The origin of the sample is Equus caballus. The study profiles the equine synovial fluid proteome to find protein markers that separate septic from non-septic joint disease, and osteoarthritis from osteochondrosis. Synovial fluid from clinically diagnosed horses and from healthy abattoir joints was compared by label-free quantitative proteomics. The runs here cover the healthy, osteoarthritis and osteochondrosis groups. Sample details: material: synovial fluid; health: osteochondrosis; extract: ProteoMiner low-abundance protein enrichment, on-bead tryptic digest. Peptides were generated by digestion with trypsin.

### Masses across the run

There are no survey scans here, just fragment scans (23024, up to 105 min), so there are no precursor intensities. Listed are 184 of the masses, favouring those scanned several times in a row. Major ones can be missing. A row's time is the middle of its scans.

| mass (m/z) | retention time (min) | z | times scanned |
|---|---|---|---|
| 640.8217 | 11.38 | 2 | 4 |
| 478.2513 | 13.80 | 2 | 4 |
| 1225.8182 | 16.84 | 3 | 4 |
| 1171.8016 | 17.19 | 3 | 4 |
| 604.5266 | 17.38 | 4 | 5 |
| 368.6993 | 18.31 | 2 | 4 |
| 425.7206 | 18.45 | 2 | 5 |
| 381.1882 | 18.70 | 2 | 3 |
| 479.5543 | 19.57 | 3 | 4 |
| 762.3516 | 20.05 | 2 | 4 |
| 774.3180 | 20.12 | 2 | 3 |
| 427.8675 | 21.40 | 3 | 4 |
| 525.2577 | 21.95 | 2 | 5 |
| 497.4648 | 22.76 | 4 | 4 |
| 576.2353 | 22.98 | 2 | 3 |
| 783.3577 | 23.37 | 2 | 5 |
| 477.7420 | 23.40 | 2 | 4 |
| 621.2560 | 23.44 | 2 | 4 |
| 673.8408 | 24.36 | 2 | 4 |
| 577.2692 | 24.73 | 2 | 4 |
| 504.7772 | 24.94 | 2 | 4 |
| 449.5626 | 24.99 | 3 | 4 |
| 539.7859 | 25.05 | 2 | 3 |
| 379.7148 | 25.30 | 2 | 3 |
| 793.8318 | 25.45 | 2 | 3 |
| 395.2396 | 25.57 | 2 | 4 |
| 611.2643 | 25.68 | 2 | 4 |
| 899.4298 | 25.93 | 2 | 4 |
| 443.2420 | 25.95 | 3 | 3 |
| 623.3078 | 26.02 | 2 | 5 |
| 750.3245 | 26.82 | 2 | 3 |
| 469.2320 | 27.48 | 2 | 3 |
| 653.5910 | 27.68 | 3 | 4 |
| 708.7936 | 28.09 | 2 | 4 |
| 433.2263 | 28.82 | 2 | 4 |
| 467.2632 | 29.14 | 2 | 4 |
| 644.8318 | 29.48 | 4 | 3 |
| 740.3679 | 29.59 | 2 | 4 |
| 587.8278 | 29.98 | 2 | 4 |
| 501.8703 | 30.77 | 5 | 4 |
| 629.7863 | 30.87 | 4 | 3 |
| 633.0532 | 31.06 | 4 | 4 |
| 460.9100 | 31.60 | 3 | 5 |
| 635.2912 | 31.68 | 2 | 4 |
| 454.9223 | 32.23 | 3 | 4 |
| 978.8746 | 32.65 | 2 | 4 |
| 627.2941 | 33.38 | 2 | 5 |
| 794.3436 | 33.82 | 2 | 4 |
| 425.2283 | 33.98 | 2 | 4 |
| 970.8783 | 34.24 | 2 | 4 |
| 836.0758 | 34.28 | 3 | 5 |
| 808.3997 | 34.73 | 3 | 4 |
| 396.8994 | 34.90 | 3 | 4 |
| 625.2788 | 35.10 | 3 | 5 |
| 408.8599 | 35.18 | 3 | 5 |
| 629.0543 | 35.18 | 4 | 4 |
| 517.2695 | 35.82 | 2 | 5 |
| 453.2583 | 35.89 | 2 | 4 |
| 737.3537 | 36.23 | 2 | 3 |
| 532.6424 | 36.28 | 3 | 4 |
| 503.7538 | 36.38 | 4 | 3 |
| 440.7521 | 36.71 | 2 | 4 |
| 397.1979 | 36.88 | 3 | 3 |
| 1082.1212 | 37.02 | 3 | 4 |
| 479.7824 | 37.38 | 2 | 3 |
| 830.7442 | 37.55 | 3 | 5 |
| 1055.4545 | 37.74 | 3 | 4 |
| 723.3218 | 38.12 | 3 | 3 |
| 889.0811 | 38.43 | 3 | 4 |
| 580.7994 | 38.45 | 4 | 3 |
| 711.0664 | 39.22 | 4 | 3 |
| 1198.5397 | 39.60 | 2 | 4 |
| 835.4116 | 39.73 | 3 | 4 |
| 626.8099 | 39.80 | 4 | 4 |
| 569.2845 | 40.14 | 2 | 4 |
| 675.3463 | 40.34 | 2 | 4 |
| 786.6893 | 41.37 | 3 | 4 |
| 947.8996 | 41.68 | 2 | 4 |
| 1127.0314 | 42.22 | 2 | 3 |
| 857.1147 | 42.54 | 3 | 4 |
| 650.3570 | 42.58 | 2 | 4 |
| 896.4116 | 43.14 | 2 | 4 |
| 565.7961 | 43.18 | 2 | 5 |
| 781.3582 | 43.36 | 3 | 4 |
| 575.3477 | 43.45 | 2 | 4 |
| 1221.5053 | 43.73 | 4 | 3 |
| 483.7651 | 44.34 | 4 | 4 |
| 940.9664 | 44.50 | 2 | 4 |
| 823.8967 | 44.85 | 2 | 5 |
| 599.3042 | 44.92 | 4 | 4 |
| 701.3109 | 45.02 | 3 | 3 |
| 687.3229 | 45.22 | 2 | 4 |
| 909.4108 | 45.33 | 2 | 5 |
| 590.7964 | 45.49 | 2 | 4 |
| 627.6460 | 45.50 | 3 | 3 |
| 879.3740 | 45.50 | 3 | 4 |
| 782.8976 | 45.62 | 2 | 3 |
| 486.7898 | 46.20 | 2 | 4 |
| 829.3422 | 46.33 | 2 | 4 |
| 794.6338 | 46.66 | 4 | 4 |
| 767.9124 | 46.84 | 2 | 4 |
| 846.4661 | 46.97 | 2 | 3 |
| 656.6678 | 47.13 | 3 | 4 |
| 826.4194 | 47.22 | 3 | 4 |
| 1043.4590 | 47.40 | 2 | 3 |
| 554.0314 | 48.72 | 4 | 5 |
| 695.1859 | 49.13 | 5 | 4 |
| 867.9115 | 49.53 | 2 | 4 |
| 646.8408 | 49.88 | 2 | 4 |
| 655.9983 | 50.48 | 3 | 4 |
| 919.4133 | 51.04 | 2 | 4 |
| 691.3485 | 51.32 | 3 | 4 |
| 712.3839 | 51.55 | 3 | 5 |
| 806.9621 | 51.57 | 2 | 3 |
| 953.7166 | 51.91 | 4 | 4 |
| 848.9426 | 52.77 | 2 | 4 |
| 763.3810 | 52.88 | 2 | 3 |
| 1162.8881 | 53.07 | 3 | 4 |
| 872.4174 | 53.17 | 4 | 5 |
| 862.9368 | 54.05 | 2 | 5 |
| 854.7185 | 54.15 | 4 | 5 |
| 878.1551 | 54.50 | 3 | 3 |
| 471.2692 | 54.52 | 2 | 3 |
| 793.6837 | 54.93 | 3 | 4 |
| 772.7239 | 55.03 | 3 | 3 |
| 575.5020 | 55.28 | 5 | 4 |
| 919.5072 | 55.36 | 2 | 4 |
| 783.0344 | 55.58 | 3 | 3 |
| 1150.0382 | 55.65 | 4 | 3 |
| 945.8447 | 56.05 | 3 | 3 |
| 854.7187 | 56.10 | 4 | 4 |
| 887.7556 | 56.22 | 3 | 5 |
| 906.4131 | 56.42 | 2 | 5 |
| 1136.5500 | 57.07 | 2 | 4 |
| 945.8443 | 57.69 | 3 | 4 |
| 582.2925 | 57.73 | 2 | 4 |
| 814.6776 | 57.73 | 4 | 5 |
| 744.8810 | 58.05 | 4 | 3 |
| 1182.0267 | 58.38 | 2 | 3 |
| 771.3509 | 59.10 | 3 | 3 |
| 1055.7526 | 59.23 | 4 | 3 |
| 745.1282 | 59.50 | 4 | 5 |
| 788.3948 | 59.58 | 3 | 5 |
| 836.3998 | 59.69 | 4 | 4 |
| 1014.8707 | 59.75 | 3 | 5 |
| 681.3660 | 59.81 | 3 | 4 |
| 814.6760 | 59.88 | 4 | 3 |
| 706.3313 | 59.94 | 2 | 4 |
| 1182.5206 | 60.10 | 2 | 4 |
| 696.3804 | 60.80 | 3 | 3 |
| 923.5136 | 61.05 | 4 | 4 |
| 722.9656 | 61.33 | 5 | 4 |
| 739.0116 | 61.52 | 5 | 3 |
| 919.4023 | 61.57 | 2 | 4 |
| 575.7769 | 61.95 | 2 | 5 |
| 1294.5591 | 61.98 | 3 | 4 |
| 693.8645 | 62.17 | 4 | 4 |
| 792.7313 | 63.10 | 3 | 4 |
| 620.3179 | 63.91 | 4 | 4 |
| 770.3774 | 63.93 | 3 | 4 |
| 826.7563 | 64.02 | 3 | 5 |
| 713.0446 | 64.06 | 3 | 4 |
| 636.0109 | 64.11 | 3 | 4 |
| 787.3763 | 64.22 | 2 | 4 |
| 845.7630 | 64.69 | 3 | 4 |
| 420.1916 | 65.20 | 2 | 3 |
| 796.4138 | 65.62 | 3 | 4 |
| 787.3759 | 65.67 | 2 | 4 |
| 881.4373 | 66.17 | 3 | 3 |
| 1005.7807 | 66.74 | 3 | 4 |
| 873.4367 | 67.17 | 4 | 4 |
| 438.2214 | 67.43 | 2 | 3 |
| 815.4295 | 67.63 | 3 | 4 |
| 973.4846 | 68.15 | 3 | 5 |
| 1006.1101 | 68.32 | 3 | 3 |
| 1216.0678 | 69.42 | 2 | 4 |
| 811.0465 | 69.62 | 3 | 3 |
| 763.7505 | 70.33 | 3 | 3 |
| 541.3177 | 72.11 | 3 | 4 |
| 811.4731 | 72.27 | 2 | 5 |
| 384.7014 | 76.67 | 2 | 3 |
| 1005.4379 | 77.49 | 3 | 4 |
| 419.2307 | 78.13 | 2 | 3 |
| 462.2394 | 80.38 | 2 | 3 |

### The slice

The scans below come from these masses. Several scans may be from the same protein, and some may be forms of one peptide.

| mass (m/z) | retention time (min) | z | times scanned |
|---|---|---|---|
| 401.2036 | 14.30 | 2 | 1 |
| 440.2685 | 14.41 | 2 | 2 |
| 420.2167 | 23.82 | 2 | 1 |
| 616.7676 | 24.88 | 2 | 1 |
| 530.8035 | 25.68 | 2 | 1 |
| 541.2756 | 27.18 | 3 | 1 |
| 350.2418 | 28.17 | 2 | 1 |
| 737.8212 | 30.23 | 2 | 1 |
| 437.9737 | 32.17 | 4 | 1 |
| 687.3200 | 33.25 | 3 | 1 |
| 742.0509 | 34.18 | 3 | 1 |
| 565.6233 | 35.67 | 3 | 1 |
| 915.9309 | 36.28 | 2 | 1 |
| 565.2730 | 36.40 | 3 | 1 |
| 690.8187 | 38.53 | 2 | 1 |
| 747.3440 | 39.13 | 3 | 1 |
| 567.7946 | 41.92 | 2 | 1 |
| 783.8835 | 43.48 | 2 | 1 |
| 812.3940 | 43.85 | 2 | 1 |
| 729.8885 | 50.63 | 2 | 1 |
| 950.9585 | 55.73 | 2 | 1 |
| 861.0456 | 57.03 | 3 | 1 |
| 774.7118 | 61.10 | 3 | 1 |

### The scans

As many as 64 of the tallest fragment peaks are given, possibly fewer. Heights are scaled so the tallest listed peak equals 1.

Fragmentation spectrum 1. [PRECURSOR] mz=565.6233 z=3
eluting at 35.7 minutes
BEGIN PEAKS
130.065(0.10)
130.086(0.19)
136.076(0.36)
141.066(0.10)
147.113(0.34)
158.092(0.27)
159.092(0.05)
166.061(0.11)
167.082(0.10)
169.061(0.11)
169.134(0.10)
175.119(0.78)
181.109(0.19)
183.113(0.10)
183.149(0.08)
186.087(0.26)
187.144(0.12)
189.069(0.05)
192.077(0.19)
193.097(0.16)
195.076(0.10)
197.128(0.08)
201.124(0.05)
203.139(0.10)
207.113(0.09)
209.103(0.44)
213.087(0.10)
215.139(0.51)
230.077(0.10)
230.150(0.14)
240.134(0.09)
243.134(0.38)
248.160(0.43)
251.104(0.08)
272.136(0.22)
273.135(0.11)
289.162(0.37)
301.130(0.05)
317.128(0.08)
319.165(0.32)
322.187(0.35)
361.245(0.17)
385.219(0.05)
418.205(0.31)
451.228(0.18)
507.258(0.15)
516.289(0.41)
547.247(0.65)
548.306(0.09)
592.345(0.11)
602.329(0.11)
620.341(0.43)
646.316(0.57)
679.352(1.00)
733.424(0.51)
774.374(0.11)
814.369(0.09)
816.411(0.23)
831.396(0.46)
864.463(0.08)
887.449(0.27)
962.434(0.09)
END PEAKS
Candidate: KGASYLLMGQVEENR
Conf.: very strong, 99%
Protein: Procollagen C-endopeptidase enhancer (PCOLCE, F6WZ69)
Peak assignments: imm. Y 136.076; y1-NH3 158.092; y1 175.119; int(GQ) 186.087; int(MG) 189.069; b3-NH3 240.134; int(SY) 251.104; y2-NH3 272.136; y2 289.162; int(MGQ) 317.128; y3 418.205; b5 507.258; y4 547.247; a6 592.345; b6-H2O 602.329; b6 620.341; y5 646.316; b7 733.424; y6 774.374; y7-NH3 814.369; y7 831.396; b8 864.463; y8 962.434

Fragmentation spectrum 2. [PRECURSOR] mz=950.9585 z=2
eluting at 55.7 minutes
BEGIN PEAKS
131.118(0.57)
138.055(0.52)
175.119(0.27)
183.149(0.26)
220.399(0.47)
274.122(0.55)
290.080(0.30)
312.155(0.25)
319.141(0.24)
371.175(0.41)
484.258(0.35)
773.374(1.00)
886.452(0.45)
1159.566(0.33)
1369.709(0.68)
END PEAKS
Candidate: LC[+57.0215]EEPIC[+57.0215]ILPC[+57.0215]LNGGR
Conf.: strong, 90%
Protein: Sushi, von Willebrand factor type A, EGF and pentraxin domain-containing protein 1 (SVEP1, F6YUK8)
Peak assignments: y1 175.119; b2 274.122; int(C[+57.0215]E) 290.080; int(PIC[+57.0215]) 371.175; int(PIC[+57.0215]I) 484.258; y7 773.374; y8 886.452; y10 1159.566; y12 1369.709

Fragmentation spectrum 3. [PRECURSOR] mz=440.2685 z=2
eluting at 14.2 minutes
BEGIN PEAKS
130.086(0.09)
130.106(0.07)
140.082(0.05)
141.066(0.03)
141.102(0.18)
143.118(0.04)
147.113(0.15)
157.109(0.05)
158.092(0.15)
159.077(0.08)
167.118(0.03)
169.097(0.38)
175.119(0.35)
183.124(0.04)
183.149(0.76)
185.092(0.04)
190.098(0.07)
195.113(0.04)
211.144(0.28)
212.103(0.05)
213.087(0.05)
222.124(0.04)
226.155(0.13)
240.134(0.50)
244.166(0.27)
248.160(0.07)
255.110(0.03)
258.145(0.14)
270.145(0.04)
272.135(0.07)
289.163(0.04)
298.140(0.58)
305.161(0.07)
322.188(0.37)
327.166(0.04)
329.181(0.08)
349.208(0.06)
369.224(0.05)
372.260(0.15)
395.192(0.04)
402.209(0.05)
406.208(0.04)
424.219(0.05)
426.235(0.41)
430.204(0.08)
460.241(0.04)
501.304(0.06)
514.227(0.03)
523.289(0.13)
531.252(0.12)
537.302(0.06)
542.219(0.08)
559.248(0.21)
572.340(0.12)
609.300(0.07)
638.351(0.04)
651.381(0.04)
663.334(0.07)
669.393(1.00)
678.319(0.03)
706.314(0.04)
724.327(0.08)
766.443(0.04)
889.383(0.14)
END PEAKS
Candidate: LPPAEKPK
Conf.: very strong, 99%
Protein: Procollagen C-endopeptidase enhancer (PCOLCE, F6WZ69)
Peak assignments: y1-NH3 130.086; y1 147.113; a2 183.149; b2 211.144; y2-H2O 226.155; y2 244.166; int(PAE) 298.140; int(AEK) 329.181; y3 372.260; int(PPAE) 395.192; int(PAEK) 426.235; y4 501.304; int(PPAEK) 523.289; y5 572.340; y6-H2O 651.381; y6 669.393; y7 766.443
Further peaks fit a co-eluting peptide: RDSAEFR, 2+, precursor 440.72. Ions: y1 175.119; b2 272.135; y2 322.188; b4 430.204; b5 559.248; y5 609.300; b6 706.314; y6 724.327

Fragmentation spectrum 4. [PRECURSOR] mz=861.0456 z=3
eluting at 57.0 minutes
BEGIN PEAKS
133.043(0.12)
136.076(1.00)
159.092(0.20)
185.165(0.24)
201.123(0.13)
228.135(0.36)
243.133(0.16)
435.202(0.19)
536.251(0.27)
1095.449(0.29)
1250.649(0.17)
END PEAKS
Candidate: VQFFC[+57.0215]NEGYELVGDNSWTC[+57.0215]QK
Conf.: weak, 60%
Protein: Sushi, von Willebrand factor type A, EGF and pentraxin domain-containing protein 1 (SVEP1, F6YUK8), if the peptide is right
Peak assignments: imm. C(cam) 133.043; imm. Y 136.076; imm. W 159.092; b2 228.135; int(EL) 243.133; y3 435.202; y4 536.251; y9 1095.449

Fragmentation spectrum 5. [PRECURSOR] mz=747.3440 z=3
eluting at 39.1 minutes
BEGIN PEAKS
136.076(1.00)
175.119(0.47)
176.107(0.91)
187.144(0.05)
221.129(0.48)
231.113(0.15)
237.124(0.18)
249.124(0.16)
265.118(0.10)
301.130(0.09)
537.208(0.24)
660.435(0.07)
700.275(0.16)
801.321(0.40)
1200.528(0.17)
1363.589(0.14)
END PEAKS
Candidate: FTYTNLHYGQTITYSC[+57.0215]DR
Conf.: strong, 90%
Protein: Sushi, von Willebrand factor type A, EGF and pentraxin domain-containing protein 1 (SVEP1, F6YUK8)
Peak assignments: imm. Y 136.076; y1 175.119; a2 221.129; b2-H2O 231.113; int(TY-CO) 237.124; b2 249.124; int(TY) 265.118; int(HY) 301.130; y4 537.208; y5 700.275; y6 801.321; y10 1200.528; y11 1363.589

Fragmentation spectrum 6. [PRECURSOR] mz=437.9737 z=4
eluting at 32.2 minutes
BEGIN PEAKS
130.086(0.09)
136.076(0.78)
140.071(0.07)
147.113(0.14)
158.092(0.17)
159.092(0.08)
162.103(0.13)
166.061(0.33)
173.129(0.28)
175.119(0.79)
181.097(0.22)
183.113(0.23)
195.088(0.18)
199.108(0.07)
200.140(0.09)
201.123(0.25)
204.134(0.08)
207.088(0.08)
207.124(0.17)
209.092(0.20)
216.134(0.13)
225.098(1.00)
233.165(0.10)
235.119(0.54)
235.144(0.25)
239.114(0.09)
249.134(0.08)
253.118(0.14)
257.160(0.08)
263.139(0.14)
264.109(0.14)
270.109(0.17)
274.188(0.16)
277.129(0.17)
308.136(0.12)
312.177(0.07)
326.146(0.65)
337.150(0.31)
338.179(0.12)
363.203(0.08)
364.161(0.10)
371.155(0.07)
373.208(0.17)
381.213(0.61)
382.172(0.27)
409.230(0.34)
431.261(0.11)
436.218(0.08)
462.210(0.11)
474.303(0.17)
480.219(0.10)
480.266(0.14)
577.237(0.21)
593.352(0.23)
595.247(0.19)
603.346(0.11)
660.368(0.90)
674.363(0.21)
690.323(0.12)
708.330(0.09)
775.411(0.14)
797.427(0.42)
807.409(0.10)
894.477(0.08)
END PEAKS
Candidate: SHTPGDLFPHGETVVR
Conf.: very strong, 99%
Protein: Sushi, von Willebrand factor type A, EGF and pentraxin domain-containing protein 1 (SVEP1, F6YUK8)
Peak assignments: y1-NH3 158.092; y1 175.119; b2-H2O 207.088; b2 225.098; y2-NH3 257.160; int(PGD) 270.109; y2 274.188; b3-H2O 308.136; b3 326.146; int(TPGD) 371.155; b5-H2O 462.210; y4 474.303; b5 480.219; b6-H2O 577.237; b6 595.247; y5 603.346; y6 660.368; b7-H2O 690.323; b7 708.330; y7 797.427; y8 894.477

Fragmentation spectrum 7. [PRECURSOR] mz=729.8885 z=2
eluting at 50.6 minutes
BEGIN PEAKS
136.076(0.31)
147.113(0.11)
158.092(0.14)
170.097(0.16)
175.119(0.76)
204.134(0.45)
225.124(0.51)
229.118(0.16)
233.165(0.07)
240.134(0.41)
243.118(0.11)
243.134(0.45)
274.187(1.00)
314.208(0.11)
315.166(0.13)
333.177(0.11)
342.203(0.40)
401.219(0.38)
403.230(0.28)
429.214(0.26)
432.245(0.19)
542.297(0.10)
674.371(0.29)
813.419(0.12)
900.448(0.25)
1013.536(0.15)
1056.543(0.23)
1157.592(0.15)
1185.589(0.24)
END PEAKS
Candidate: [-17.0265]-QGFILSGVRDEVR
Conf.: very strong, 99%
Protein: Sushi, von Willebrand factor type A, EGF and pentraxin domain-containing protein 1 (SVEP1, F6YUK8)
Peak assignments: y1-NH3 158.092; y1 175.119; int(EV) 229.118; y2 274.187; int(ILS) 314.208; a4 401.219; y3 403.230; b4 429.214; b5 542.297; y7-NH3 813.419; y8-NH3 900.448; y9-NH3 1013.536; b10 1056.543; a11 1157.592; b11 1185.589

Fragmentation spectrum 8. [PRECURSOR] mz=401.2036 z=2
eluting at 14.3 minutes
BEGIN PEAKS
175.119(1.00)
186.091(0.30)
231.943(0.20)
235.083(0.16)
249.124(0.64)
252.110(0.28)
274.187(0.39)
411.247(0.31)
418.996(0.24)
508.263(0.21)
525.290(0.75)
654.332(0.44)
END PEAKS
Candidate: FEGGVHR
Conf.: very strong, 99%
Protein: Peptide chain release factor 1-like, mitochondrial (MTRF1L, A0A9L0T7J4)
Peak assignments: y1 175.119; a2 249.124; y3 411.247; y5-NH3 508.263; y5 525.290; y6 654.332

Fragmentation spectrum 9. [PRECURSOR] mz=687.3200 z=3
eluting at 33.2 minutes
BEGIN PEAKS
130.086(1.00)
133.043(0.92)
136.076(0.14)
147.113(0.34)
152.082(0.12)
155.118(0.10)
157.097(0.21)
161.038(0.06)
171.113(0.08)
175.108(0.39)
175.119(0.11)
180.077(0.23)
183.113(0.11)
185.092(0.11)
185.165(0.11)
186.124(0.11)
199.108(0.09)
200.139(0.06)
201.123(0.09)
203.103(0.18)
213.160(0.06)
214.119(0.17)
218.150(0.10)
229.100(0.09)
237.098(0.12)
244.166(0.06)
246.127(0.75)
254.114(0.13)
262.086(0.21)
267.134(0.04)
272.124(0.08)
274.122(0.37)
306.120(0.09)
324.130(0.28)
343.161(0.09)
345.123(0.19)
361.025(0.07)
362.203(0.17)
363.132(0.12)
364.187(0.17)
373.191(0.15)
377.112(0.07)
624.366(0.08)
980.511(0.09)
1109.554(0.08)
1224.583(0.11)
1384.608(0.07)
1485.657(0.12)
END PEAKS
Candidate: TTC[+57.0215]LVTC[+57.0215]DEGYRLEGSAK
Conf.: very strong, 99%
Protein: Sushi, von Willebrand factor type A, EGF and pentraxin domain-containing protein 1 (SVEP1, F6YUK8)
Peak assignments: y1-NH3 130.086; imm. C(cam) 133.043; imm. Y 136.076; y1 147.113; a2 175.108; b2-H2O 185.092; int(LV-CO) 185.165; y2-H2O 200.139; y2-NH3 201.123; b2 203.103; int(LV) 213.160; y2 218.150; y5 2+ 246.127; int(TC[+57.0215]) 262.086; int(C[+57.0215]L) 274.122; b3-H2O 345.123; y4 362.203; b3 363.132; int(C[+57.0215]LV) 373.191; int(TC[+57.0215]D) 377.112; y9 980.511; y10 1109.554; y11 1224.583; y12 1384.608; y13 1485.657

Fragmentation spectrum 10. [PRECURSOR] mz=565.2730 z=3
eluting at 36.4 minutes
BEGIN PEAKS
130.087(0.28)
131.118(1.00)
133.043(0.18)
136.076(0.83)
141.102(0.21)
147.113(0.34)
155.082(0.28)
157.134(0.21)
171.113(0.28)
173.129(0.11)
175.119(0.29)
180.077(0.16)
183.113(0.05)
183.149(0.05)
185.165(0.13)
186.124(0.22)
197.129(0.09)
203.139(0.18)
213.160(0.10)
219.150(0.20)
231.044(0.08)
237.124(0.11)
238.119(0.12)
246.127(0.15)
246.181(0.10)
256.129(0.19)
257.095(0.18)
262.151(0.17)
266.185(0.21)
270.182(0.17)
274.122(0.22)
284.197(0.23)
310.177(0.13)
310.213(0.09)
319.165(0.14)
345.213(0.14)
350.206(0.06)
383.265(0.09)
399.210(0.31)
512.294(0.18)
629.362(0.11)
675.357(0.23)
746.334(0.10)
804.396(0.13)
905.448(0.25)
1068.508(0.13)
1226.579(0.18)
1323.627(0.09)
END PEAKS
Candidate: LC[+57.0215]PPGTYTEYLHSR
Conf.: very strong, 99%
Protein: Sushi, von Willebrand factor type A, EGF and pentraxin domain-containing protein 1 (SVEP1, F6YUK8)
Peak assignments: imm. C(cam) 133.043; imm. Y 136.076; y1 175.119; int(PGT-H2O) 238.119; a2 246.127; int(PGT) 256.129; y2 262.151; b2 274.122; y3 399.210; y4 512.294; y5 675.357; y6 804.396; y7 905.448; y8 1068.508; y10 1226.579; y11 1323.627

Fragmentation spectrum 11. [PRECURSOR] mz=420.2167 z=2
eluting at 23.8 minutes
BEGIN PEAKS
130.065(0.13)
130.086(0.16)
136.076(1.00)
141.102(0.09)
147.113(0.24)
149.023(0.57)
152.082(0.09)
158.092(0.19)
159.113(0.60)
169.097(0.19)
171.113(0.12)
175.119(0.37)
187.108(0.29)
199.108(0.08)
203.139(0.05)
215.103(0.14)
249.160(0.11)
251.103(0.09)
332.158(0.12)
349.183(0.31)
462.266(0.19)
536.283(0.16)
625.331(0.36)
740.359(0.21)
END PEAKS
Candidate: VDYISSR
Conf.: very strong, 99%
Protein: Sushi, von Willebrand factor type A, EGF and pentraxin domain-containing protein 1 (SVEP1, F6YUK8)
Peak assignments: imm. Y 136.076; y1-NH3 158.092; y1 175.119; a2 187.108; b2 215.103; y3-NH3 332.158; y3 349.183; y4 462.266; y5 625.331; y6 740.359

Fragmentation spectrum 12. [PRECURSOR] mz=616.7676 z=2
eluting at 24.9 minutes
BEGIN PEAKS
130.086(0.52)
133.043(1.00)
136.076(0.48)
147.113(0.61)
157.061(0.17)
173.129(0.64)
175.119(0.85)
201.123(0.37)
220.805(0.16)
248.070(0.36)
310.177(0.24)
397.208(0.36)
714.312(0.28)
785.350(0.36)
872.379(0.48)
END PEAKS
Candidate: ISC[+57.0215]SAGEMSYK
Conf.: very strong, 99%
Protein: Sushi, von Willebrand factor type A, EGF and pentraxin domain-containing protein 1 (SVEP1, F6YUK8)
Peak assignments: y1-NH3 130.086; imm. C(cam) 133.043; imm. Y 136.076; y1 147.113; a2 173.129; b2 201.123; int(SC[+57.0215]) 248.070; y2 310.177; y3 397.208; y6 714.312; y7 785.350; y8 872.379

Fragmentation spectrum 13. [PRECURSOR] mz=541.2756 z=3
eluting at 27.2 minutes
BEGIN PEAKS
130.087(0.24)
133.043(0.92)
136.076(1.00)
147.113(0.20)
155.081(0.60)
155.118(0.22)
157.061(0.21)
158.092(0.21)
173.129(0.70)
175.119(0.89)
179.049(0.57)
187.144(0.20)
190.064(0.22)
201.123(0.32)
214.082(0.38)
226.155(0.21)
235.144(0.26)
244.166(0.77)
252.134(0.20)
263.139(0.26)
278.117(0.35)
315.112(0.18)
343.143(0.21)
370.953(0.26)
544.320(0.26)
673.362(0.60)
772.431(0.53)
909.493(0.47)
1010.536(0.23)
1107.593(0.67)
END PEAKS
Candidate: ISC[+57.0215]GPPTHVENAIAR
Conf.: very strong, 99%
Protein: Sushi, von Willebrand factor type A, EGF and pentraxin domain-containing protein 1 (SVEP1, F6YUK8)
Peak assignments: imm. C(cam) 133.043; int(GP) 155.081; y1-NH3 158.092; a2 173.129; y1 175.119; b2 201.123; int(GPP) 252.134; int(C[+57.0215]GP) 315.112; b3-H2O 343.143; y5 544.320; y6 673.362; y7 772.431; y8 909.493; y9 1010.536; y10 1107.593

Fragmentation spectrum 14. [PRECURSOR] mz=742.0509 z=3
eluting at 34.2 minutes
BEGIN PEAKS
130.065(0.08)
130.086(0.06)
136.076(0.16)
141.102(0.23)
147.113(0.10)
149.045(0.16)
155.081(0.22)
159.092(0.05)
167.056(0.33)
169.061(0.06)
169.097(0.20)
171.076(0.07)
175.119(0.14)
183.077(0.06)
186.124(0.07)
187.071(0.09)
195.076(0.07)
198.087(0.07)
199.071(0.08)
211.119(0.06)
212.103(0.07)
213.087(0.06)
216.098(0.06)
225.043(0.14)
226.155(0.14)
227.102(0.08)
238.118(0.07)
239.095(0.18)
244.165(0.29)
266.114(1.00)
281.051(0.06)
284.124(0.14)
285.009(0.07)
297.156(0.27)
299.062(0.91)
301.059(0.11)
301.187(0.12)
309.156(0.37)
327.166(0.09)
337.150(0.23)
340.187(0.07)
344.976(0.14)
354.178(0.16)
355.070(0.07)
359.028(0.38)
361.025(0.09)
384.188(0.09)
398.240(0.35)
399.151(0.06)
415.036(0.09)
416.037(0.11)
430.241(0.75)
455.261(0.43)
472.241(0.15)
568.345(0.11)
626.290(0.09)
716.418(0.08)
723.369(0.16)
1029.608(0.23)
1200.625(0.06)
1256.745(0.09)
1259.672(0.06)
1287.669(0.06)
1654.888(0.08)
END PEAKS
Candidate: EGPAQSPGEDARPGPPLLGPGPK
Conf.: very strong, 99%
Protein: Procollagen C-endopeptidase enhancer (PCOLCE, F6WZ69)
Peak assignments: y1-NH3 130.086; y1 147.113; b2-H2O 169.061; b2 187.071; int(GPG) 212.103; y2-H2O 226.155; y2 244.165; b3-H2O 266.114; b3 284.124; int(PAQ) 297.156; y3 301.187; int(GPGP) 309.156; b4-H2O 337.150; int(GPAQ) 354.178; int(PAQS) 384.188; y4 398.240; int(PGED) 399.151; y5 455.261; y6 568.345; int(PGEDAR) 626.290; y11 1029.608; y13 1256.745; y17 1654.888

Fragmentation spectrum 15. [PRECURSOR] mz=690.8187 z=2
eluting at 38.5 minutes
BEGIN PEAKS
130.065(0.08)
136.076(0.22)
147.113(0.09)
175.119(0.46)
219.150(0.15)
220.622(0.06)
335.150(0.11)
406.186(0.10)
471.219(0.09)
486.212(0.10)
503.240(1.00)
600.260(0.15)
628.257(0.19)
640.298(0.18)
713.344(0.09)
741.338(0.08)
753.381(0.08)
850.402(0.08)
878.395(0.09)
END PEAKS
Candidate: VFDLELHPAC[+57.0215]R plus an aluminium ion in place of three protons (+23.958 Da), site not determined
Conf.: strong, 90%
Protein: Procollagen C-endopeptidase enhancer (PCOLCE, F6WZ69)
Peak assignments: y1 175.119; a2 219.150; y2 335.150; y3 406.186; y4-NH3 486.212; y4 503.240; a5 600.260; b5 628.257; y5 640.298; a6 713.344; b6 741.338; y6 753.381; a7 850.402; b7 878.395

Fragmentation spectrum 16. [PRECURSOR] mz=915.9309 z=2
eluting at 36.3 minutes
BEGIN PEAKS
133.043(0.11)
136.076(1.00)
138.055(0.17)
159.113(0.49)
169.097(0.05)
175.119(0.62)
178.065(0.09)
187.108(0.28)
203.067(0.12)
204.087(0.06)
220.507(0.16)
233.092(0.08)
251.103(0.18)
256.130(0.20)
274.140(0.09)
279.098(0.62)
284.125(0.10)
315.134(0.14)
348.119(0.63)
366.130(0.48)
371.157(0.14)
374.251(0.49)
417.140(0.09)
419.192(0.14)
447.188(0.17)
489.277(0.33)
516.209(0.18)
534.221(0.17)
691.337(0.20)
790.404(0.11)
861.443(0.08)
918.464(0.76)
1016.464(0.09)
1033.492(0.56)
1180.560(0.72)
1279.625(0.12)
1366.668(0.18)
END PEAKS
Candidate: YDSVSVFN[+0.9840]GAVSDDAKR
Conf.: very strong, 99%
Protein: Procollagen C-endopeptidase enhancer (PCOLCE, F6WZ69)
Peak assignments: imm. Y 136.076; int(SV-CO) 159.113; int(SV-H2O) 169.097; y1 175.119; int(SV) 187.108; int(DS) 203.067; a2 251.103; int(SVS-H2O) 256.130; int(SVS) 274.140; b2 279.098; b3-H2O 348.119; b3 366.130; y3 374.251; int(VFN[+0.9840]G) 419.192; b4-H2O 447.188; y4 489.277; b5-H2O 534.221; y6 691.337; y7 790.404; y8 861.443; y9 918.464; y10-NH3 1016.464; y10 1033.492; y11 1180.560; y12 1279.625; y13 1366.668

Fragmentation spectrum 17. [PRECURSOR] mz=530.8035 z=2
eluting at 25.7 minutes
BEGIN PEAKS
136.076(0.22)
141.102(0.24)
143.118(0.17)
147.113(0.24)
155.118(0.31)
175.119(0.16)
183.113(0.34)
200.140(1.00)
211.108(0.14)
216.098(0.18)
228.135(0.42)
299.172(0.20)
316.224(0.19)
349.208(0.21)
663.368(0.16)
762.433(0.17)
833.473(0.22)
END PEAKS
Candidate: NLAVSQVTTK
Conf.: very strong, 99%
Protein: Beta-1,4-N-acetyl-galactosaminyltransferase 1 (B4GALNT1, A0A3Q2GXU4)
Peak assignments: y1 147.113; a2 200.140; b2-NH3 211.108; int(SQ) 216.098; b2 228.135; b3 299.172; y3 349.208; y6 663.368; y7 762.433; y8 833.473

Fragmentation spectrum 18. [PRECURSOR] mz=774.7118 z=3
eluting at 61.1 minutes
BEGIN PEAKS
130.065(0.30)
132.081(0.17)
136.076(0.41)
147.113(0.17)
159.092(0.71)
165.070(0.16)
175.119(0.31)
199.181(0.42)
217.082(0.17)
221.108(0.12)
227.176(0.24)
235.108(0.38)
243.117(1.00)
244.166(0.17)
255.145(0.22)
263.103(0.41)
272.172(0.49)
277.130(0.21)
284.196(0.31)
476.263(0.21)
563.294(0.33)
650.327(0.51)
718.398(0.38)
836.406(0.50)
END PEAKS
Candidate: LLGLSEITC[+57.0215]EANGQWSSGFPR
Conf.: strong, 90%
Protein: Sushi, von Willebrand factor type A, EGF and pentraxin domain-containing protein 1 (SVEP1, F6YUK8)
Peak assignments: imm. W 159.092; y1 175.119; a2 199.181; int(SE) 217.082; b2 227.176; y2-NH3 255.145; y2 272.172; b3 284.196; y4 476.263; y5 563.294; y6 650.327; y7 836.406

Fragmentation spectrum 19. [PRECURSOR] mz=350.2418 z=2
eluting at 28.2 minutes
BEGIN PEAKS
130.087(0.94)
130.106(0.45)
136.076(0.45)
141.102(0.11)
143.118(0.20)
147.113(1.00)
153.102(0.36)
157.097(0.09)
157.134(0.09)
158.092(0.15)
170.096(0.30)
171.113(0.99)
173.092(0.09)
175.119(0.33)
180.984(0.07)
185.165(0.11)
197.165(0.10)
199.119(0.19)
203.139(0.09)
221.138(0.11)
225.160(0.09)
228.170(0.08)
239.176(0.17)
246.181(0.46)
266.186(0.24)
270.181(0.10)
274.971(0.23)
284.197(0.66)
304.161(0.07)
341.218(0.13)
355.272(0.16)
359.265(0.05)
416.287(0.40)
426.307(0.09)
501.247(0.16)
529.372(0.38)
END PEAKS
Candidate: GLLVAVK
Conf.: weak, 50%
Protein: CD320 molecule (CD320, F7A0B1), if the peptide is right
Peak assignments: y1-NH3 130.087; a2 143.118; y1 147.113; b2-H2O 153.102; b2 171.113; y2-H2O 228.170; y2 246.181; b3-H2O 266.186; int(VAV) 270.181; b3 284.197; y4 416.287; y5 529.372

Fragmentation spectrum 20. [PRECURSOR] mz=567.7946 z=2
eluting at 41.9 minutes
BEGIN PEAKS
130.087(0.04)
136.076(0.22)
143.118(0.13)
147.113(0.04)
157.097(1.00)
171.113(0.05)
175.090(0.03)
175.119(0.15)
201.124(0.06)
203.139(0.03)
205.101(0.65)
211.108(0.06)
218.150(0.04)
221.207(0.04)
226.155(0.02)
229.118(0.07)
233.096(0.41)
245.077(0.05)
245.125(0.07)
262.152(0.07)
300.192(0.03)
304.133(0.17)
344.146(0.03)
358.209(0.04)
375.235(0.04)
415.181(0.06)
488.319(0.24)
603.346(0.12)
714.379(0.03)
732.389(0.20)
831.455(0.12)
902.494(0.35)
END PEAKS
Candidate: TMAVEDIISR
Conf.: very strong, 99%
Protein: Complement C8 alpha chain (C8A, A0A5F5PQS3)
Peak assignments: int(AV-CO) 143.118; int(AV) 171.113; y1 175.119; int(IS) 201.124; a2 205.101; int(VE-H2O) 211.108; int(VE) 229.118; b2 233.096; int(ED) 245.077; y2-NH3 245.125; y2 262.152; b3 304.133; int(VED) 344.146; y3-NH3 358.209; y3 375.235; int(AVED) 415.181; y4 488.319; y5 603.346; y6-H2O 714.379; y6 732.389; y7 831.455; y8 902.494

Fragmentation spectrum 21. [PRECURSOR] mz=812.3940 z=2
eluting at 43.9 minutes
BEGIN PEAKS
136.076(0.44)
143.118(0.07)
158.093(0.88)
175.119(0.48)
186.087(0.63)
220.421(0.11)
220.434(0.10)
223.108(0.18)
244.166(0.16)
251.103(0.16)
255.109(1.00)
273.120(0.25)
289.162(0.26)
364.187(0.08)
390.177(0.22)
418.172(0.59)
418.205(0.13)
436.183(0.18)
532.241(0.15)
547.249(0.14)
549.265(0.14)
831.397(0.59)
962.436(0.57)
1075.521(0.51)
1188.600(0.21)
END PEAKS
Against scan 1, the neutral mass is about 71.07 Da lighter. Recurring here: that scan's y1, y2, y3, y4, y7 and y8. Shifted by that mass: that scan's b5 to 436.183 (b4 here), b6 to 549.265 (b5 here).
Candidate: [+57.0215]-GASYLLMGQVEENR
Conf.: moderate, 70%
Protein: Procollagen C-endopeptidase enhancer (PCOLCE, F6WZ69), if the peptide is right
Peak assignments: imm. Y 136.076; a2 158.093; y1 175.119; b2 186.087; int(SY-CO) 223.108; int(SY) 251.103; b3-H2O 255.109; b3 273.120; y2 289.162; int(SYL) 364.187; b4-H2O 418.172; y3 418.205; b4 436.183; y4 547.249; b5 549.265; y7 831.397; y8 962.436; y9 1075.521; y10 1188.600

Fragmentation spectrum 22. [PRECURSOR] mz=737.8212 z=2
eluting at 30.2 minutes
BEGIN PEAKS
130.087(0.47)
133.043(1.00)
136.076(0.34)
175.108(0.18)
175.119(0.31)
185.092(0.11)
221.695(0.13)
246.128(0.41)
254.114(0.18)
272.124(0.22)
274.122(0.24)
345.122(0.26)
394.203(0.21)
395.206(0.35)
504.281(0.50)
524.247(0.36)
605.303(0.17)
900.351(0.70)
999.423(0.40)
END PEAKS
Against scan 9, this peptide measures about 585.31 Da lighter. Shifted by that mass: that scan's y9 to 395.206 (y3 here), y10 to 524.247 (y4 here), y13 to 900.351 (y7 here).
Candidate: TTC[+57.0215]LVTC[+57.0215]DEGYR
Conf.: strong, 90%
Protein: Sushi, von Willebrand factor type A, EGF and pentraxin domain-containing protein 1 (SVEP1, F6YUK8)
Peak assignments: imm. C(cam) 133.043; imm. Y 136.076; a2 175.108; y1 175.119; b2-H2O 185.092; int(C[+57.0215]L-CO) 246.128; int(C[+57.0215]L) 274.122; b3-H2O 345.122; y3 395.206; y4 524.247; y7 900.351; y8 999.423

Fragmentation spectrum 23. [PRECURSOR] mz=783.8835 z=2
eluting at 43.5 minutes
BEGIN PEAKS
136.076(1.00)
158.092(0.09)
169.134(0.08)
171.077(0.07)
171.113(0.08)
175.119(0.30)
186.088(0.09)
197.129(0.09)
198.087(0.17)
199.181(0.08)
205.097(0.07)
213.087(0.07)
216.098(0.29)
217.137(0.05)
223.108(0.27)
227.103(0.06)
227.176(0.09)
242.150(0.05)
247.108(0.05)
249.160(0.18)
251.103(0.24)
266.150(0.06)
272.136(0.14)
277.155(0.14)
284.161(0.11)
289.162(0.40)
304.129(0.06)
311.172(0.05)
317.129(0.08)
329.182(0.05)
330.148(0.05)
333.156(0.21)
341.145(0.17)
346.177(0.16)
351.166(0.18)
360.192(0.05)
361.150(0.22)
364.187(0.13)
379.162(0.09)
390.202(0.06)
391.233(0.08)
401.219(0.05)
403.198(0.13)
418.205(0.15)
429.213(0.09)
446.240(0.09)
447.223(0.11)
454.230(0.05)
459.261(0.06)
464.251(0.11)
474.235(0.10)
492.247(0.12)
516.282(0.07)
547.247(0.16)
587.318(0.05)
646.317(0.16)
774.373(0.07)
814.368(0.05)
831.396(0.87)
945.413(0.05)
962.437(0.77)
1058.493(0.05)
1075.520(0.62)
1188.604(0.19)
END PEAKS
Compared with scan 1, the neutral mass is about 128.10 Da lighter. Recurring here: scan 1's y1, y2, y3, y4, y5, y6, y7 and y8. Shifted by that mass: scan 1's b5 to 379.162 (b4 here), b6 to 492.247 (b5 here).
Candidate: GASYLLMGQVEENR
Conf.: very strong, 99%
Protein: Procollagen C-endopeptidase enhancer (PCOLCE, F6WZ69)
Peak assignments: imm. Y 136.076; y1-NH3 158.092; y1 175.119; int(GQ) 186.088; b3-H2O 198.087; int(LL-CO) 199.181; b3 216.098; int(SY-CO) 223.108; int(LL) 227.176; int(YL-CO) 249.160; int(SY) 251.103; y2-NH3 272.136; int(YL) 277.155; y2 289.162; int(MGQ) 317.129; int(SYL-H2O) 346.177; a4 351.166; b4-H2O 361.150; int(SYL) 364.187; b4 379.162; y3 418.205; a5 464.251; b5-H2O 474.235; b5 492.247; y4 547.247; b6-H2O 587.318; y5 646.317; y6 774.373; y7-NH3 814.368; y7 831.396; y8-NH3 945.413; y8 962.437; y9-NH3 1058.493; y9 1075.520; y10 1188.604

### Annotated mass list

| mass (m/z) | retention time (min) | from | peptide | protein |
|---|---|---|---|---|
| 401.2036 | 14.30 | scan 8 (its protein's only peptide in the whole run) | FEGGVHR | MTRF1L (rests on one peptide) |
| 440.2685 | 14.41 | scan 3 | LPPAEKPK | PCOLCE |
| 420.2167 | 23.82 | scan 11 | VDYISSR | SVEP1 |
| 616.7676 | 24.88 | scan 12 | ISC[+57.0215]SAGEMSYK | SVEP1 |
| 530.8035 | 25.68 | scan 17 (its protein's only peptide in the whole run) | NLAVSQVTTK | B4GALNT1 (rests on one peptide) |
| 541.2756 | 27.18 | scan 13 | ISC[+57.0215]GPPTHVENAIAR | SVEP1 |
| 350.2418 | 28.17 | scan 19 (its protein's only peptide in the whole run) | GLLVAVK (only a guess) | CD320, if the peptide is right (rests on one peptide) |
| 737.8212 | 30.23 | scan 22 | TTC[+57.0215]LVTC[+57.0215]DEGYR | SVEP1 |
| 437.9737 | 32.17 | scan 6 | SHTPGDLFPHGETVVR | SVEP1 |
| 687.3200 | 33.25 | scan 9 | TTC[+57.0215]LVTC[+57.0215]DEGYRLEGSAK | SVEP1 |
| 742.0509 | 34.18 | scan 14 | EGPAQSPGEDARPGPPLLGPGPK | PCOLCE |
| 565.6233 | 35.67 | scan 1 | KGASYLLMGQVEENR | PCOLCE |
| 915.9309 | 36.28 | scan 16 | YDSVSVFN[+0.9840]GAVSDDAKR | PCOLCE |
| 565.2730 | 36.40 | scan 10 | LC[+57.0215]PPGTYTEYLHSR | SVEP1 |
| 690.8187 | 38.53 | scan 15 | VFDLELHPAC[+57.0215]R with an aluminium ion in place of three protons (+23.958 Da) (unlocalised) | PCOLCE |
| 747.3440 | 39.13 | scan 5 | FTYTNLHYGQTITYSC[+57.0215]DR | SVEP1 |
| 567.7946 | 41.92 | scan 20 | TMAVEDIISR | C8A |
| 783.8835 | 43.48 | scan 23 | GASYLLMGQVEENR | PCOLCE |
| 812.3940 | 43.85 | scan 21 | [+57.0215]-GASYLLMGQVEENR (uncertain) | PCOLCE, if the peptide is right |
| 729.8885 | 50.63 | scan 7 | [-17.0265]-QGFILSGVRDEVR | SVEP1 |
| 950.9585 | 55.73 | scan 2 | LC[+57.0215]EEPIC[+57.0215]ILPC[+57.0215]LNGGR | SVEP1 |
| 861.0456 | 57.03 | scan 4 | VQFFC[+57.0215]NEGYELVGDNSWTC[+57.0215]QK (uncertain) | SVEP1, if the peptide is right |
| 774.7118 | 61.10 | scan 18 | LLGLSEITC[+57.0215]EANGQWSSGFPR | SVEP1 |

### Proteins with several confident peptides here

- Scans 1, 3, 14, 15, 16 and 23: 6 peptides of Procollagen C-endopeptidase enhancer (PCOLCE, F6WZ69). These scans cover residues 117-127, 251-267, 316-338, 349-356 and 451-465 of its 495 residues. Scan 21 may belong here too.
- Scans 2, 5, 6, 7, 9, 10, 11, 12, 13, 18 and 22: 11 peptides of Sushi, von Willebrand factor type A, EGF and pentraxin domain-containing protein 1 (SVEP1, F6YUK8). These scans cover residues 137-143, 449-477, 531-543, 688-703, 1033-1046, 2508-2525, 3037-3057, 3413-3427 and 3497-3512 of its 3570 residues. Scan 4 may belong here too.